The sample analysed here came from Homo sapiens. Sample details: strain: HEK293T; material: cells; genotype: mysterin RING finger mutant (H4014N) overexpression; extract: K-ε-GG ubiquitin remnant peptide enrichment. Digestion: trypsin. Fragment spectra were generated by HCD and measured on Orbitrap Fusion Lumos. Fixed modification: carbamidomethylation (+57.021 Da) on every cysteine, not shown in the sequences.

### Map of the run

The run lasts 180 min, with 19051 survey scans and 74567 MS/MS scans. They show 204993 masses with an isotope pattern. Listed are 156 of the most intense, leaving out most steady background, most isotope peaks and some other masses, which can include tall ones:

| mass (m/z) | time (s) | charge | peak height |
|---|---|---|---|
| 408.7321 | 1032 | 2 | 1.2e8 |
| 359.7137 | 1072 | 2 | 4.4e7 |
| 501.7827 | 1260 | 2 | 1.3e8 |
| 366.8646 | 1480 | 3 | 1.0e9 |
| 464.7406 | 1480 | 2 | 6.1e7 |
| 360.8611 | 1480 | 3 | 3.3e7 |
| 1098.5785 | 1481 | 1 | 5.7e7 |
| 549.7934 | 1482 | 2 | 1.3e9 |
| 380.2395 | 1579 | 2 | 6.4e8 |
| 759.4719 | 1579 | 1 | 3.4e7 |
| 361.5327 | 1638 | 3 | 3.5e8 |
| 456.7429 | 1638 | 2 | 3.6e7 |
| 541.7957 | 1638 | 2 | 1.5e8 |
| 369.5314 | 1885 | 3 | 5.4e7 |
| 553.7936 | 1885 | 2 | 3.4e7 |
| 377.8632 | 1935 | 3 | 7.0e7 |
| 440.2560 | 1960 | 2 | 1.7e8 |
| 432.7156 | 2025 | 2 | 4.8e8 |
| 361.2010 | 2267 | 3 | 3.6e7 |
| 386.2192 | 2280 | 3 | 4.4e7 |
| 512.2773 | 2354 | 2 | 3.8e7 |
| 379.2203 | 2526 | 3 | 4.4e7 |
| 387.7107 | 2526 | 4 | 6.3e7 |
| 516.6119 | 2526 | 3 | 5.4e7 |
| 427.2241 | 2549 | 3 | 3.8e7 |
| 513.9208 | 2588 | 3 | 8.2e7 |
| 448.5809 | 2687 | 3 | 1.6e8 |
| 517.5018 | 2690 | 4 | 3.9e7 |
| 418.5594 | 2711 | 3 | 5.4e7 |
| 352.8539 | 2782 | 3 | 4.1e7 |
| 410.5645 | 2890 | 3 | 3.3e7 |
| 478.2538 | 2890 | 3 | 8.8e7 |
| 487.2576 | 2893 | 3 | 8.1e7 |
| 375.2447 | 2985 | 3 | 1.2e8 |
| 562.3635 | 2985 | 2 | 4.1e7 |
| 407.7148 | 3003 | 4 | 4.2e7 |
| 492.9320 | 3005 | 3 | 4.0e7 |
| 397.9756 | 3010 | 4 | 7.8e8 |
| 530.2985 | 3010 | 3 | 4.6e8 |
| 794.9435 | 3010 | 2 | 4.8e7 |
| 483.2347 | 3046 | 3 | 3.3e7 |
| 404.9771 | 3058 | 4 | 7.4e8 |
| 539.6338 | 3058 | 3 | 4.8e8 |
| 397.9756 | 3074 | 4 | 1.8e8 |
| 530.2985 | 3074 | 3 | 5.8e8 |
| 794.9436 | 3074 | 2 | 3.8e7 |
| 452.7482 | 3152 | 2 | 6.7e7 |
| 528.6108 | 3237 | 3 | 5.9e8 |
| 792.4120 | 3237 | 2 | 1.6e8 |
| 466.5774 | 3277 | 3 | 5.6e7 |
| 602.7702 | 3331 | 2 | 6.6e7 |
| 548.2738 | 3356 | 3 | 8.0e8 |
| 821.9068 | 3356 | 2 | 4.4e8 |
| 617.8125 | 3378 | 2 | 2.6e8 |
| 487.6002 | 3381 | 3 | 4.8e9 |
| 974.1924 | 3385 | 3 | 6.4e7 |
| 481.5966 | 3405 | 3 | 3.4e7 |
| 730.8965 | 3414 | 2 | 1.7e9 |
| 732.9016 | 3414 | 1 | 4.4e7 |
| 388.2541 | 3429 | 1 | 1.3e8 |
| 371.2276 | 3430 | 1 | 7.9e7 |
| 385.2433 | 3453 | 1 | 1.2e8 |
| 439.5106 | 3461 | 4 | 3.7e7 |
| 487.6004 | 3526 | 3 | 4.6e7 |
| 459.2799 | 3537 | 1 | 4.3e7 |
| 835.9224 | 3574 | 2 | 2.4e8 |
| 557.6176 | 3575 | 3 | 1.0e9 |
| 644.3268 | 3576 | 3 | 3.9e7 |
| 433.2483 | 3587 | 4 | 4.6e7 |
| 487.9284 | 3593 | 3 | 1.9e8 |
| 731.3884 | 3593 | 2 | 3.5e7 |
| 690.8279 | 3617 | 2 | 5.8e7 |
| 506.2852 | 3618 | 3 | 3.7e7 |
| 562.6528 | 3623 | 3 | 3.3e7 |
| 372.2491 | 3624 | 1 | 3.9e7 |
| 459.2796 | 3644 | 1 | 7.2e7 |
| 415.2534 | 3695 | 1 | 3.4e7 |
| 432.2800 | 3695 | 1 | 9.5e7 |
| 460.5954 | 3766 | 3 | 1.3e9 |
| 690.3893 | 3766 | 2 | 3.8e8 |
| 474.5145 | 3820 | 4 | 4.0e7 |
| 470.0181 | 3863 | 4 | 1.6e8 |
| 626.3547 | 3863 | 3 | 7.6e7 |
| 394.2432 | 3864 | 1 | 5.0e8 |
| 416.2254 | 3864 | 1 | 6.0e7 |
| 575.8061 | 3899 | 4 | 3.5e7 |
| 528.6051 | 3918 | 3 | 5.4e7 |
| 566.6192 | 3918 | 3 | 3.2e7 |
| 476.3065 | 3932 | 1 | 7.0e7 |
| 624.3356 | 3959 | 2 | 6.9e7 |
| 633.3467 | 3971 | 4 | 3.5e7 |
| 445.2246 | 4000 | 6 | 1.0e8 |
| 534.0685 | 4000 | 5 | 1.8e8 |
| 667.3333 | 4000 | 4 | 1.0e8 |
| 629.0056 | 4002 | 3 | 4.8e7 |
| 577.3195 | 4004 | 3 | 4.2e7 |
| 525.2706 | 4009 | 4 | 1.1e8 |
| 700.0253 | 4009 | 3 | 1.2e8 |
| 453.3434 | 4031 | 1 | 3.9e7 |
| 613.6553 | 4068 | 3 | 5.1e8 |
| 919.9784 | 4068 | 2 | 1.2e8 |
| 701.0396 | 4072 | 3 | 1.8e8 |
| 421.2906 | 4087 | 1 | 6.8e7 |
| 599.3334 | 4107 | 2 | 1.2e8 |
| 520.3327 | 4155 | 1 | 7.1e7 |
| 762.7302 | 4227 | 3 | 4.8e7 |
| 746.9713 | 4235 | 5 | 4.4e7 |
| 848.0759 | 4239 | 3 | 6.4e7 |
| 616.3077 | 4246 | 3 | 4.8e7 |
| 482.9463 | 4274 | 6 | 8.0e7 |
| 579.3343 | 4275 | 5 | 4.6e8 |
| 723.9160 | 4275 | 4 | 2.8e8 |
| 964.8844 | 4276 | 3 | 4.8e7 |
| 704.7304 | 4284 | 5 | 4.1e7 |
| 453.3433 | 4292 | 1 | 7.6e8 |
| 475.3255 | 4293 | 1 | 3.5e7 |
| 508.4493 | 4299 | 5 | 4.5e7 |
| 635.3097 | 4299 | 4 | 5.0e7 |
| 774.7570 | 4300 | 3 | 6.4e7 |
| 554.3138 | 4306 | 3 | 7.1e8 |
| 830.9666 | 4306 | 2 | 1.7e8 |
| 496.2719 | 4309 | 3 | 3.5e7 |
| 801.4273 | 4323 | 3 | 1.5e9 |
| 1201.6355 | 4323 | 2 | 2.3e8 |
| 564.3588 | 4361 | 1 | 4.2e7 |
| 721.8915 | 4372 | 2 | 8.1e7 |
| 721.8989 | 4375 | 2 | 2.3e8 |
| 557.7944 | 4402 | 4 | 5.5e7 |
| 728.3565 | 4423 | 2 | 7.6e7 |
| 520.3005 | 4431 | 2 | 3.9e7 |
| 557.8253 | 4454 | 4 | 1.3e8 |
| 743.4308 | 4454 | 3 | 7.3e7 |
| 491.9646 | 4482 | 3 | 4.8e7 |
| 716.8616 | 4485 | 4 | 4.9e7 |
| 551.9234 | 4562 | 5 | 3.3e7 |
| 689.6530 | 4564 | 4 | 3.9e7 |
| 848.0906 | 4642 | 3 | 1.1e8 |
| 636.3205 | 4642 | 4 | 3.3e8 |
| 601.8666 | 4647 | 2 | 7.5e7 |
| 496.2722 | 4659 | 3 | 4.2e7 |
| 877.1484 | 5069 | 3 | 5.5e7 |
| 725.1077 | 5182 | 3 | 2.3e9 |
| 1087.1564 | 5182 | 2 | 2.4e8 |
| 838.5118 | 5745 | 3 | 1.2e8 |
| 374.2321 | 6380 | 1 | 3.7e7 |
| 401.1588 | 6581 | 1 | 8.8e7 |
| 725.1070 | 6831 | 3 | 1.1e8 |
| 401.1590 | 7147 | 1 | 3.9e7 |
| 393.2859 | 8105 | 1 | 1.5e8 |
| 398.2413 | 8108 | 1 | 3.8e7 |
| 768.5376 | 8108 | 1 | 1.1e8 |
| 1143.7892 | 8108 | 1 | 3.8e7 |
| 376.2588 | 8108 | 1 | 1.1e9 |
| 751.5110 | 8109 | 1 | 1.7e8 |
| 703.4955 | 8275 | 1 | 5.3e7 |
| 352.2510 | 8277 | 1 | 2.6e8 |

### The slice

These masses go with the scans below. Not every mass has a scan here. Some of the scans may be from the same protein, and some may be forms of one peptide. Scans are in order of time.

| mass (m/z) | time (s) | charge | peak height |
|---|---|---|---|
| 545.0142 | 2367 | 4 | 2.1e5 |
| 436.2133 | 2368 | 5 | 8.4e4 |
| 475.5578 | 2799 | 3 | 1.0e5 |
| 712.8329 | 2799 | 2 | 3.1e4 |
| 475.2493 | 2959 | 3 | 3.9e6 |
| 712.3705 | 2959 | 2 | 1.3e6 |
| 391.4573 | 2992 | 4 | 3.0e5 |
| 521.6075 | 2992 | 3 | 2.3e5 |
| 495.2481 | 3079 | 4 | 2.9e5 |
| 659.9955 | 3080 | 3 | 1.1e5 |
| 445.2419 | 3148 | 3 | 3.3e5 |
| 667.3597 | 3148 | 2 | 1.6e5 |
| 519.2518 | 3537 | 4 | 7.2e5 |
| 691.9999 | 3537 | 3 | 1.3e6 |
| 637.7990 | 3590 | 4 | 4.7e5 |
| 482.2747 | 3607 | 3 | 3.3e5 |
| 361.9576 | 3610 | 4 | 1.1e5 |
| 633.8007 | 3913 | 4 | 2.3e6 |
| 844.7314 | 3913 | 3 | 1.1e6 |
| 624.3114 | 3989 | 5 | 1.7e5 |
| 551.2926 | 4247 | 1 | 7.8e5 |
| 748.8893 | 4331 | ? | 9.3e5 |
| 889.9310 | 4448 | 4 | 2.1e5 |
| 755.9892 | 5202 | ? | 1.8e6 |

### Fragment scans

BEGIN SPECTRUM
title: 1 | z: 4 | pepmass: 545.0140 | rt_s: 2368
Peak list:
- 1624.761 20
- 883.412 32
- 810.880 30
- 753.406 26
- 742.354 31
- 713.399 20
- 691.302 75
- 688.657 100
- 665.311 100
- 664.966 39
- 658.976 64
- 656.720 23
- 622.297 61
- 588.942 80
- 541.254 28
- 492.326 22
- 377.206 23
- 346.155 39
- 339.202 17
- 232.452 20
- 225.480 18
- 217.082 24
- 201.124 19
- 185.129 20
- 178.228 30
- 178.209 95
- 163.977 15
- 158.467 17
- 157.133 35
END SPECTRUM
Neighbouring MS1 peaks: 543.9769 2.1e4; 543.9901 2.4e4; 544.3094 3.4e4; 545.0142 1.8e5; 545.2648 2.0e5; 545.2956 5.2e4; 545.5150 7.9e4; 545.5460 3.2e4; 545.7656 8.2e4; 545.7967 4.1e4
Matched peaks:
- a2, 157.133
- b2, 185.129
- y5^2, 346.155
- y14^3, 588.942
- y17^3, 688.657
- y5, 691.302
- y11^2, 742.354
- y12^2, 810.880
Best candidate: LAEVGSHEK[+114.0429]VGQHPCCVR (confidence 0.90)

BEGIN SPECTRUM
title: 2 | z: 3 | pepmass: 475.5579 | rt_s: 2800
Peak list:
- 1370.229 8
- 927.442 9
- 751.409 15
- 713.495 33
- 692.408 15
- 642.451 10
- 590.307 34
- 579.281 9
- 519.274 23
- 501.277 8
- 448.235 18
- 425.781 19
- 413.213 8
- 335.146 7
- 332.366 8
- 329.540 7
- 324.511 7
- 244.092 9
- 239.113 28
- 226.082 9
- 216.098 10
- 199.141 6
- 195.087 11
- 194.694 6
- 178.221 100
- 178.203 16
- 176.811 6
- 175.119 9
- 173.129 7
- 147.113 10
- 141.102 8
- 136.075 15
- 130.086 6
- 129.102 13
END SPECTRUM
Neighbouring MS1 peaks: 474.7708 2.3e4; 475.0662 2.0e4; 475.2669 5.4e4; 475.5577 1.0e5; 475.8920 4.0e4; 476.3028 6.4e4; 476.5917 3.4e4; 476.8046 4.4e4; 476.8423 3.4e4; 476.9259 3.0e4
Matched peaks:
- imm(Y), 136.075
- y1, 175.119
- a2, 216.098
- b2-18, 226.082
- b2, 244.092
- y2, 335.146
- y3, 448.235
- y4, 519.274
- y5, 590.307
Best candidate: NEADYK[+114.0429]AALCR (confidence 0.99)

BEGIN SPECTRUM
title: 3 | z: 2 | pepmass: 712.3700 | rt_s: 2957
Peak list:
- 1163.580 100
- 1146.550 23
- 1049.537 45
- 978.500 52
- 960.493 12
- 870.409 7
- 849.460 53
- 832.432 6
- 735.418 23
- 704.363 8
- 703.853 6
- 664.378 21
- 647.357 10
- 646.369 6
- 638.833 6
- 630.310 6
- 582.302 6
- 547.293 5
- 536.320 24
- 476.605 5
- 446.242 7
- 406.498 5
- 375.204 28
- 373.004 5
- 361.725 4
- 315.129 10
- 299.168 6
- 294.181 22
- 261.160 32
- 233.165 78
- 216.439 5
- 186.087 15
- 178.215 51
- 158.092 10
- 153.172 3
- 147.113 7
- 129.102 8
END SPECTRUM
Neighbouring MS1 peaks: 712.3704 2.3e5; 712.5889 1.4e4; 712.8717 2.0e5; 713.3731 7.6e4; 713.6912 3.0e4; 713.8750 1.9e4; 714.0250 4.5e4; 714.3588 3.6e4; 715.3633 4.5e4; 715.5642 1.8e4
Matched peaks:
- y1-18, 129.102
- y1, 147.113
- int(NA-28), 158.092
- int(NA), 186.087
- a2, 233.165
- b2, 261.160
- y2, 294.181
- int(NAE), 315.129
- b3, 375.204
- b4, 446.242
- y3, 536.320
- b10-18^2, 630.310
- y10^2, 638.833
- y4-18, 646.369
- y4-17, 647.357
- y4, 664.378
- parent-17^2, 703.853
- y5, 735.418
- y6-17, 832.432
- y6, 849.460
- b8-18, 870.409
- y7-18, 960.493
- y7, 978.500
- y8, 1049.537
- y9-17, 1146.550
- y9, 1163.580
Best candidate: FLNAENAQK[+114.0429]FK (confidence 0.99)

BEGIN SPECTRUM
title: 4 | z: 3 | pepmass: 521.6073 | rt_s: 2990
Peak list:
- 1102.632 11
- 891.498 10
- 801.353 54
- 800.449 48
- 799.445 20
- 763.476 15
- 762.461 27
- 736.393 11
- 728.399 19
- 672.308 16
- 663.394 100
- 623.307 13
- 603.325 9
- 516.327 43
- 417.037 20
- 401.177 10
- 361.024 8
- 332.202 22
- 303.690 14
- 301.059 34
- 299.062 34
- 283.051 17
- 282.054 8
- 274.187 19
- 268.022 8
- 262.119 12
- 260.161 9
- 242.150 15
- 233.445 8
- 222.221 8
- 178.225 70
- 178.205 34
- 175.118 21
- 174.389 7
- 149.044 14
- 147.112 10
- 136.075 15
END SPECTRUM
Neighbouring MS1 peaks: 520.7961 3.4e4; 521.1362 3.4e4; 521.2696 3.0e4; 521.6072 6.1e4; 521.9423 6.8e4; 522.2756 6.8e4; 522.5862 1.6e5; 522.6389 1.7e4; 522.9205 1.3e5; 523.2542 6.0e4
Matched peaks:
- imm(Y), 136.075
- y1, 175.118
- y2, 274.187
- y4^2, 332.202
- b8^2, 401.177
- y3, 516.327
- y4, 663.394
- b7, 672.308
- y5, 762.461
- b8, 801.353
- y6, 891.498
Best candidate: LGHGSYGEVFK[+114.0429]VR (confidence 0.99)

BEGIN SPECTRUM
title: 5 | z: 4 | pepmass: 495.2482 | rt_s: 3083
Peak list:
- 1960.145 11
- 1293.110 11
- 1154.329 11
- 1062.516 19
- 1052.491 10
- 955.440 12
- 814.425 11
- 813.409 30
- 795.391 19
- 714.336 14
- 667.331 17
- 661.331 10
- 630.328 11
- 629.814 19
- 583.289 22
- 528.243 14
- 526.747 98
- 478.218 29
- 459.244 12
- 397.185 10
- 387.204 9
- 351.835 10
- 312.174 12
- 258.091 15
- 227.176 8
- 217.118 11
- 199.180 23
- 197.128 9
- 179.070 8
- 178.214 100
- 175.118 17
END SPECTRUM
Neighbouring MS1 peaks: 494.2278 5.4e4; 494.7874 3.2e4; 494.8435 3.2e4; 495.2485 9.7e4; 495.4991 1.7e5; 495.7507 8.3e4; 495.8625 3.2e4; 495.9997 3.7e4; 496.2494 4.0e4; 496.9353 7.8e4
Matched peaks:
- y1, 175.118
- int(PC), 258.091
- y2, 312.174
- a3, 387.204
- b3-18, 397.185
- y3, 459.244
- y7^2, 478.218
- y8^2, 526.747
- y9^2, 583.289
- y11^2, 661.331
- y5, 667.331
- b6, 714.336
- y6, 795.391
- b7, 813.409
- y7, 955.440
- y8, 1052.491
Best candidate: GK[+114.0429]DELGVLPCQHAFHR (confidence 0.99)

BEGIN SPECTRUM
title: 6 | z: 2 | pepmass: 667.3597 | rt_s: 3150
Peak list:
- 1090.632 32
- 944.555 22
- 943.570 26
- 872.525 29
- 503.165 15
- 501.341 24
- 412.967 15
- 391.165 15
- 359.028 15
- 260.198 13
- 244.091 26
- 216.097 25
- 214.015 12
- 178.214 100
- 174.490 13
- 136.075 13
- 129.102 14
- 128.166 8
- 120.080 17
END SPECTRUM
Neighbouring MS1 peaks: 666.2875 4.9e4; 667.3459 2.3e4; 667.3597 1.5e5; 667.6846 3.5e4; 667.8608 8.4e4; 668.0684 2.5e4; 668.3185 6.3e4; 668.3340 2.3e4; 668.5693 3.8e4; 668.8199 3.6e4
Matched peaks:
- imm(F), 120.080
- y1-18, 129.102
- a2, 216.097
- b2, 244.091
- y2, 260.198
- b3, 391.165
- y5, 501.341
- y7, 872.525
- y8, 943.570
- y9, 1090.632
Best candidate: NEFAEK[+114.0429]AGIIK (confidence 0.99)

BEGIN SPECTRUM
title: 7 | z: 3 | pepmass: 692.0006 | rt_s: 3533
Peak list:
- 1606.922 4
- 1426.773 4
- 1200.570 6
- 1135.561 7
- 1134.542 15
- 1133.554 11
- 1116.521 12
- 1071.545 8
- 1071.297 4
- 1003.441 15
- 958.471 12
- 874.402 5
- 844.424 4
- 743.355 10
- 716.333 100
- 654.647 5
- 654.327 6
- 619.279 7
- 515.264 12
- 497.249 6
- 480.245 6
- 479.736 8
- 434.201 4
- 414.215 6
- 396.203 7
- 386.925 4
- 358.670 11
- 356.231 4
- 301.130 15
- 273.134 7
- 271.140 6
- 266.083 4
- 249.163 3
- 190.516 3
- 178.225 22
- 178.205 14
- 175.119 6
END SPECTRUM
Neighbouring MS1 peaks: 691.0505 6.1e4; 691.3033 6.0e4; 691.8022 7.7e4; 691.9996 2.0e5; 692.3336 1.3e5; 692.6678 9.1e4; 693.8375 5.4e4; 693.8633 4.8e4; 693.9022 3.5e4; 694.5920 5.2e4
Matched peaks:
- y1, 175.119
- a2, 273.134
- b2, 301.130
- int(LK[+114.0429]), 356.231
- y7^2, 358.670
- b3-18, 396.203
- b3, 414.215
- y4, 434.201
- y8^2, 479.736
- b4-18, 497.249
- b4, 515.264
- y6, 619.279
- y7, 716.333
- b6, 743.355
- b7, 874.402
- y8, 958.471
- b8, 1003.441
- y9, 1071.545
- b9, 1116.521
Best candidate: HYITPMMELK[+114.0429]PNAGSDR (confidence 0.99)

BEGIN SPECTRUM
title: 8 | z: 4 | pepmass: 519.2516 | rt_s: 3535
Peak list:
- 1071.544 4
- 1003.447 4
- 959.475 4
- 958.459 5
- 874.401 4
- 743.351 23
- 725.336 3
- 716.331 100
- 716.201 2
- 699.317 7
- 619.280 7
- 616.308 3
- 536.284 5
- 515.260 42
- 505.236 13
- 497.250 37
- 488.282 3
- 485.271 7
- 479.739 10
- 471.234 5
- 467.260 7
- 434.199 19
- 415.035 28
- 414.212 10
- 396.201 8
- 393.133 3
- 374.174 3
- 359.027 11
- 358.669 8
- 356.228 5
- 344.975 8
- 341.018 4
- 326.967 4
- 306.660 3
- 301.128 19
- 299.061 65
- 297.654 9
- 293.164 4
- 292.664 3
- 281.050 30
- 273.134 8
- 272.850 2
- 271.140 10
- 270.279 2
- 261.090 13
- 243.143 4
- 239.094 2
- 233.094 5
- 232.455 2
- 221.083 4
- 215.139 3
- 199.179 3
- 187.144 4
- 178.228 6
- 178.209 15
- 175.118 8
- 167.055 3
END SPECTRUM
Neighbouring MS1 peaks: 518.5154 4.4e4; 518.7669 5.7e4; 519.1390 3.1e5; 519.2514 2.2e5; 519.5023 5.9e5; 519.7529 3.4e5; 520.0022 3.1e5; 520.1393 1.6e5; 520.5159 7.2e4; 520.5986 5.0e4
The same neutral mass as scan 7, at another charge and at about the same time. The peaks in common include scan 7's y1, y4, y6, y7, y7^2, y8, y8^2 and y9.
Matched peaks:
- y1, 175.118
- int(IT-28), 187.144
- int(IT), 215.139
- int(ME-28), 233.094
- int(ME), 261.090
- a2, 273.134
- b5-18^2, 297.654
- b2, 301.128
- b5^2, 306.660
- int(LK[+114.0429]), 356.228
- y7^2, 358.669
- int(MEL), 374.174
- b3-18, 396.201
- b3, 414.212
- y4, 434.199
- int(ELK[+114.0429]-18), 467.260
- y8^2, 479.739
- int(ELK[+114.0429]), 485.271
- b4-18, 497.250
- y5, 505.236
- b4, 515.260
- y9^2, 536.284
- int(MELK[+114.0429]), 616.308
- y6, 619.280
- y7, 716.331
- b6-18, 725.336
- b6, 743.351
- b7, 874.401
- y8, 958.459
- b8, 1003.447
- y9, 1071.544
Best candidate: HYITPMMELK[+114.0429]PNAGSDR (confidence 0.99)

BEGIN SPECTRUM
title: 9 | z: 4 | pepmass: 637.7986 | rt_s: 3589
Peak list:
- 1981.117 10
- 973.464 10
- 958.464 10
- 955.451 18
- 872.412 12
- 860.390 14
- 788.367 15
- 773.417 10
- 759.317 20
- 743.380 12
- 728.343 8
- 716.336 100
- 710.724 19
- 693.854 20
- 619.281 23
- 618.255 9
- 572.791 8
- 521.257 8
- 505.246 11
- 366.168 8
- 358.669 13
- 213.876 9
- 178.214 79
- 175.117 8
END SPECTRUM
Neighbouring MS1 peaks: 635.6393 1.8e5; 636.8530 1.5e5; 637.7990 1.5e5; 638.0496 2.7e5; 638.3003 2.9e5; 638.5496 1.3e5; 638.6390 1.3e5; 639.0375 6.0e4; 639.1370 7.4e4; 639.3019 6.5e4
Matched peaks:
- y1, 175.117
- y7^2, 358.669
- y5, 505.246
- y6, 619.281
- y7, 716.336
- b6, 759.317
- y13^2, 788.367
- b7, 872.412
- b8-18, 955.451
- y8, 958.464
- b8, 973.464
Best candidate: ICANHYITPMM[+15.9949]ELK[+114.0429]PNAGSDR (confidence 0.50); else ICANHYITPM[+15.9949]MELK[+114.0429]PNAGSDR (confidence 0.40)
The site of the modification is ambiguous.

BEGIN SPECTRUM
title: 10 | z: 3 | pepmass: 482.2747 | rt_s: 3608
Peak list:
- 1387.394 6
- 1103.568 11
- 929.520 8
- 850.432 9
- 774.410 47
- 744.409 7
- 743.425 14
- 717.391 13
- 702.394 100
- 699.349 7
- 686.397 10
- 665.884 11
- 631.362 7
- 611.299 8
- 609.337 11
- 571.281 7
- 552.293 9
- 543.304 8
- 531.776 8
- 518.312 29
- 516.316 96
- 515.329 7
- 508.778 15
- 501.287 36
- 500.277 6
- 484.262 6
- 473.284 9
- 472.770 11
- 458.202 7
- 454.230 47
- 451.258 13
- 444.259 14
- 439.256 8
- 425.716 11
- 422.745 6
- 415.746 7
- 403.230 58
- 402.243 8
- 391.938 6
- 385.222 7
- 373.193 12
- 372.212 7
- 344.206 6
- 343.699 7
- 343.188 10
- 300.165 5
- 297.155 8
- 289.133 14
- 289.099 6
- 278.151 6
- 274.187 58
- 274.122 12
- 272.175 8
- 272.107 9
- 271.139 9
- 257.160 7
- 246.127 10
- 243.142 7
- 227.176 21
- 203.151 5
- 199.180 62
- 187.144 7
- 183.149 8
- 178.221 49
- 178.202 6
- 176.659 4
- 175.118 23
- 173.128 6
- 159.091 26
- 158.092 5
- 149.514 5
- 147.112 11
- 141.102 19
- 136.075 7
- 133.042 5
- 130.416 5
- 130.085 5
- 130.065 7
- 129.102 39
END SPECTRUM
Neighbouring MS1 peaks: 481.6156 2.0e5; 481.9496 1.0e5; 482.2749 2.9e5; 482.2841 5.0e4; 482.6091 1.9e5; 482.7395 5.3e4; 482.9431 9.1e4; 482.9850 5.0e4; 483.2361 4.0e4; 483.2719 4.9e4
Matched peaks:
- imm(C(cam)), 133.042
- y1-17, 158.092
- imm(W), 159.091
- y1, 175.118
- int(CL-28), 246.127
- y2-17, 257.160
- b2-17, 272.107
- int(CL), 274.122
- y2, 274.187
- b2, 289.133
- y5-17^2, 343.188
- b5^2, 372.212
- int(CLV), 373.193
- y3-18, 385.222
- y3, 403.230
- y6^2, 472.770
- b4-17, 484.262
- b4, 501.287
- y4, 516.316
- y5, 702.394
- b5, 743.425
Best candidate: KCLVK[+114.0429]WLEVR (confidence 0.99)

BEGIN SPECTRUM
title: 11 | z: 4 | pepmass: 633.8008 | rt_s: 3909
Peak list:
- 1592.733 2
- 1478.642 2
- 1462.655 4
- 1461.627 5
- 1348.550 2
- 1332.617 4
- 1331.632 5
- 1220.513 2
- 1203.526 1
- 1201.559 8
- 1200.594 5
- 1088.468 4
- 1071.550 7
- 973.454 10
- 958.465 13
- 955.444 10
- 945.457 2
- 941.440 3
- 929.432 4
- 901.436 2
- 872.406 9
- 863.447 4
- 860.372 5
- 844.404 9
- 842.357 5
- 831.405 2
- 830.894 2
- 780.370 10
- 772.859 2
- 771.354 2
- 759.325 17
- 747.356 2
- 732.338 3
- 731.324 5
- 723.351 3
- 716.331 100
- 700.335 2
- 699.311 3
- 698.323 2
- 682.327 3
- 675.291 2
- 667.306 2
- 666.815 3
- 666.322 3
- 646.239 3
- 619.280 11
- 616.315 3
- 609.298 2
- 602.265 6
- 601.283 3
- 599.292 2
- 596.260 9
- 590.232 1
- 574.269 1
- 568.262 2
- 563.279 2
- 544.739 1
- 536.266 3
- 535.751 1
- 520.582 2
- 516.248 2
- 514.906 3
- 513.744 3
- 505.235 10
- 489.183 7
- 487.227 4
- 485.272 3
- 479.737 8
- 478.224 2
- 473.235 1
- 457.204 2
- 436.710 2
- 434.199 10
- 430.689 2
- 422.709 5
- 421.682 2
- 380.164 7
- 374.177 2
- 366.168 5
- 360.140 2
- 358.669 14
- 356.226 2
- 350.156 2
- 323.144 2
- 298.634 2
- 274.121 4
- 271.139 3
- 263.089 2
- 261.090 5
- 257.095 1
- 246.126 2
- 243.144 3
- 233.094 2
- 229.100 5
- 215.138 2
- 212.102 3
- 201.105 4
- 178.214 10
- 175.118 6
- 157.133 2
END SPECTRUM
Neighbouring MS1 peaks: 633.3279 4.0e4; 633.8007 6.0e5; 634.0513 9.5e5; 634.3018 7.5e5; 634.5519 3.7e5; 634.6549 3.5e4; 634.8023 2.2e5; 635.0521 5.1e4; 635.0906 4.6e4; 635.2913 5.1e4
Against scan 7, the neutral mass is about 458.19 Da heavier. The peaks in common include that scan's y1, y4, y6, y7, y7^2, y8, y8^2 and y9. Shifted by that mass: scan 7's b2 to 759.325 (b6 here), b3 to 872.406 (b7 here), b4 to 973.454 (b8 here), b6 to 1201.559 (b10 here), b8 to 1461.627 (b12 here).
Matched peaks:
- y1, 175.118
- int(PM-28), 201.105
- int(PN), 212.102
- int(IT), 215.138
- int(PM), 229.100
- int(ME-28), 233.094
- a2, 246.126
- int(ME), 261.090
- int(MM), 263.089
- b2, 274.121
- b5^2, 298.634
- int(ANH), 323.144
- y7-17^2, 350.156
- int(LK[+114.0429]), 356.226
- y7^2, 358.669
- int(PMM), 360.140
- b6^2, 380.164
- y4, 434.199
- b7^2, 436.710
- b8-18^2, 478.224
- y8^2, 479.737
- int(ELK[+114.0429]), 485.272
- b8^2, 487.227
- int(PMME), 489.183
- y5, 505.235
- y13^3, 520.582
- b9^2, 535.751
- a5, 568.262
- b5, 596.260
- b10^2, 601.283
- int(PMMEL), 602.265
- int(MELK[+114.0429]), 616.315
- y6, 619.280
- y11^2, 666.322
- y7-18, 698.323
- y7-17, 699.311
- b17^3, 700.335
- y7, 716.331
- b12^2, 731.324
- b6, 759.325
- y13-18^2, 771.354
- y13^2, 780.370
- y14^2, 830.894
- int(PMMELK[+114.0429]), 844.404
- b7, 872.406
- y8-17, 941.440
- a8, 945.457
- b8-18, 955.444
- y8, 958.465
- b8, 973.454
- y9, 1071.550
- y10, 1200.594
- b10, 1201.559
- y11, 1331.632
- b12, 1461.627
- y12, 1462.655
Best candidate: ICANHYITPMMELK[+114.0429]PNAGSDR (confidence 0.99)

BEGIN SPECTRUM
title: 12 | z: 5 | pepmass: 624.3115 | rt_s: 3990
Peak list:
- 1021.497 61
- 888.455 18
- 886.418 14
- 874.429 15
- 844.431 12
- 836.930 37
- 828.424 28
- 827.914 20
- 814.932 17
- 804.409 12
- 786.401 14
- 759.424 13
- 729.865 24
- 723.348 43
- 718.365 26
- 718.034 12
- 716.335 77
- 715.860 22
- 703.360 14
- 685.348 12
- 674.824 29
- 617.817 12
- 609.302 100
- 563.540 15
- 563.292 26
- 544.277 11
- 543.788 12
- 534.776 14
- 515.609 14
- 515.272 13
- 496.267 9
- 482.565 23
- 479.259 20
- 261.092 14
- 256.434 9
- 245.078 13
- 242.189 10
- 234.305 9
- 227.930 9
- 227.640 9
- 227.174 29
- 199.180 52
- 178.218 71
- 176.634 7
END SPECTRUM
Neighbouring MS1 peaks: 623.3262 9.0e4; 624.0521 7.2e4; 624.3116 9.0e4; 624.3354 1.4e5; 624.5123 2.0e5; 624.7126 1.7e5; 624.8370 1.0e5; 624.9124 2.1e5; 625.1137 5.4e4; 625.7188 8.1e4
Matched peaks:
- int(LK), 242.189
- int(ME), 261.092
- y9^2, 479.259
- y13^3, 482.565
- y10-18^2, 534.776
- y10^2, 543.788
- y11^2, 609.302
- y12^2, 674.824
- y7, 716.335
- y13^2, 723.348
- b11^2, 729.865
- b12^2, 786.401
- b13-18^2, 827.914
- b13-17^2, 828.424
- b13^2, 836.930
- y8, 844.431
Best candidate: DK[+114.0429]TLKICANHYITPMMELKPNAGSDR (confidence 0.60); else DKTLK[+114.0429]ICANHYITPMMELKPNAGSDR (confidence 0.25)
The site of the modification is ambiguous.

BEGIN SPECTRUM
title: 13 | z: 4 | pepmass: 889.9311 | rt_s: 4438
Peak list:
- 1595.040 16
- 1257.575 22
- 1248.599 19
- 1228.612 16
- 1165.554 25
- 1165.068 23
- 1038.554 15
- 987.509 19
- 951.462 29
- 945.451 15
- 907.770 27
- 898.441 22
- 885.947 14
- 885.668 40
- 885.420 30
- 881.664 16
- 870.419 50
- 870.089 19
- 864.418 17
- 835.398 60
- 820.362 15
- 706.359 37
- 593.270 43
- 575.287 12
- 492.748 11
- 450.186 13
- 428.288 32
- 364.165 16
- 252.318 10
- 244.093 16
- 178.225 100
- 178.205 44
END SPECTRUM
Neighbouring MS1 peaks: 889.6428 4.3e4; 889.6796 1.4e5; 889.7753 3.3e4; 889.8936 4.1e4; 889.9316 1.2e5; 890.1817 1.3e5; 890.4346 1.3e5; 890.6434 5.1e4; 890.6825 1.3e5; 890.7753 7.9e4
Matched peaks:
- y3, 364.165
- y6, 593.270
- y7, 706.359
- y8, 835.398
- b6, 864.418
- b22^3, 870.089
- b22^3 iso1, 870.419
- parent-17^4, 885.420
- parent-17^4 iso1, 885.668
- b23^3, 907.770
Best candidate: K[+114.0429]SEIEYYAMLAKTGVHHYSGNNIELGTACGK via the M+1 peak (confidence 0.50); else KSEIEYYAMLAK[+114.0429]TGVHHYSGNNIELGTACGK via the M+1 peak (confidence 0.10)
The site of the modification is ambiguous.

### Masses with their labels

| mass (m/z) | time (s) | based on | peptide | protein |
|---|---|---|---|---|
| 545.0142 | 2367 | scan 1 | LAEVGSHEK[+114.0429]VGQHPCCVR | PKMYT1 |
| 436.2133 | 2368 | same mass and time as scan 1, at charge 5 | LAEVGSHEK[+114.0429]VGQHPCCVR | PKMYT1 |
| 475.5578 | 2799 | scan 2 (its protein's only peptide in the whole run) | NEADYK[+114.0429]AALCR | RBM12 (rests on one peptide) |
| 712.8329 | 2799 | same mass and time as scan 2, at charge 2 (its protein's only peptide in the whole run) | NEADYK[+114.0429]AALCR | RBM12 (rests on one peptide) |
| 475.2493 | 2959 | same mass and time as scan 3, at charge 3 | FLNAENAQK[+114.0429]FK | RANBP1 |
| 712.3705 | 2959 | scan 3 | FLNAENAQK[+114.0429]FK | RANBP1 |
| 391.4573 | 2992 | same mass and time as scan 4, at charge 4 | LGHGSYGEVFK[+114.0429]VR | PKMYT1 |
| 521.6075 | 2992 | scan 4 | LGHGSYGEVFK[+114.0429]VR | PKMYT1 |
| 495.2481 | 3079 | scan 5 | GK[+114.0429]DELGVLPCQHAFHR | RNF122 |
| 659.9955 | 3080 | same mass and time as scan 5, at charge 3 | GK[+114.0429]DELGVLPCQHAFHR | RNF122 |
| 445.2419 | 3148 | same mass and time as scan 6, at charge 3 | NEFAEK[+114.0429]AGIIK | TRAPPC13 |
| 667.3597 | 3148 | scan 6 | NEFAEK[+114.0429]AGIIK | TRAPPC13 |
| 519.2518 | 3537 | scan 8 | HYITPMMELK[+114.0429]PNAGSDR | RANBP1 |
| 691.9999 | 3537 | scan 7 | HYITPMMELK[+114.0429]PNAGSDR | RANBP1 |
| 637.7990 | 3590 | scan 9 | ICANHYITPMM[+15.9949]ELK[+114.0429]PNAGSDR (site uncertain) | RANBP1 |
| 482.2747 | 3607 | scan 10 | KCLVK[+114.0429]WLEVR | RNF122 |
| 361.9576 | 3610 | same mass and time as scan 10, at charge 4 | KCLVK[+114.0429]WLEVR | RNF122 |
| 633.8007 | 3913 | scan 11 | ICANHYITPMMELK[+114.0429]PNAGSDR | RANBP1 |
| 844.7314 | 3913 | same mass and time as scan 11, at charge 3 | ICANHYITPMMELK[+114.0429]PNAGSDR | RANBP1 |
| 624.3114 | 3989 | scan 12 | DK[+114.0429]TLKICANHYITPMMELKPNAGSDR (site uncertain) | RANBP1 |
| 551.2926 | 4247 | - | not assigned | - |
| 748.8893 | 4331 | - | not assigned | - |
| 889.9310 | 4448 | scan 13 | K[+114.0429]SEIEYYAMLAKTGVHHYSGNNIELGTACGK via the M+1 peak (only a guess) | RPL30, if the peptide is right |
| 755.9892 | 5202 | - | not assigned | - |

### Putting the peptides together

- Scans 1 and 4: 2 peptides of Membrane-associated tyrosine- and threonine-specific cdc2-inhibitory kinase (PKMYT1, Q99640). These scans cover residues 116-128 and 155-172 of its 499 residues.
- Scans 3, 7, 8, 9, 11 and 12: 4 peptides of Ran-specific GTPase-activating protein (RANBP1, P43487). These scans cover residues 93-118 and 142-152 of its 201 residues.
- Scans 5 and 10: 2 peptides of RING finger protein 122 (RNF122, Q9H9V4). These scans cover residues 102-127 of its 155 residues.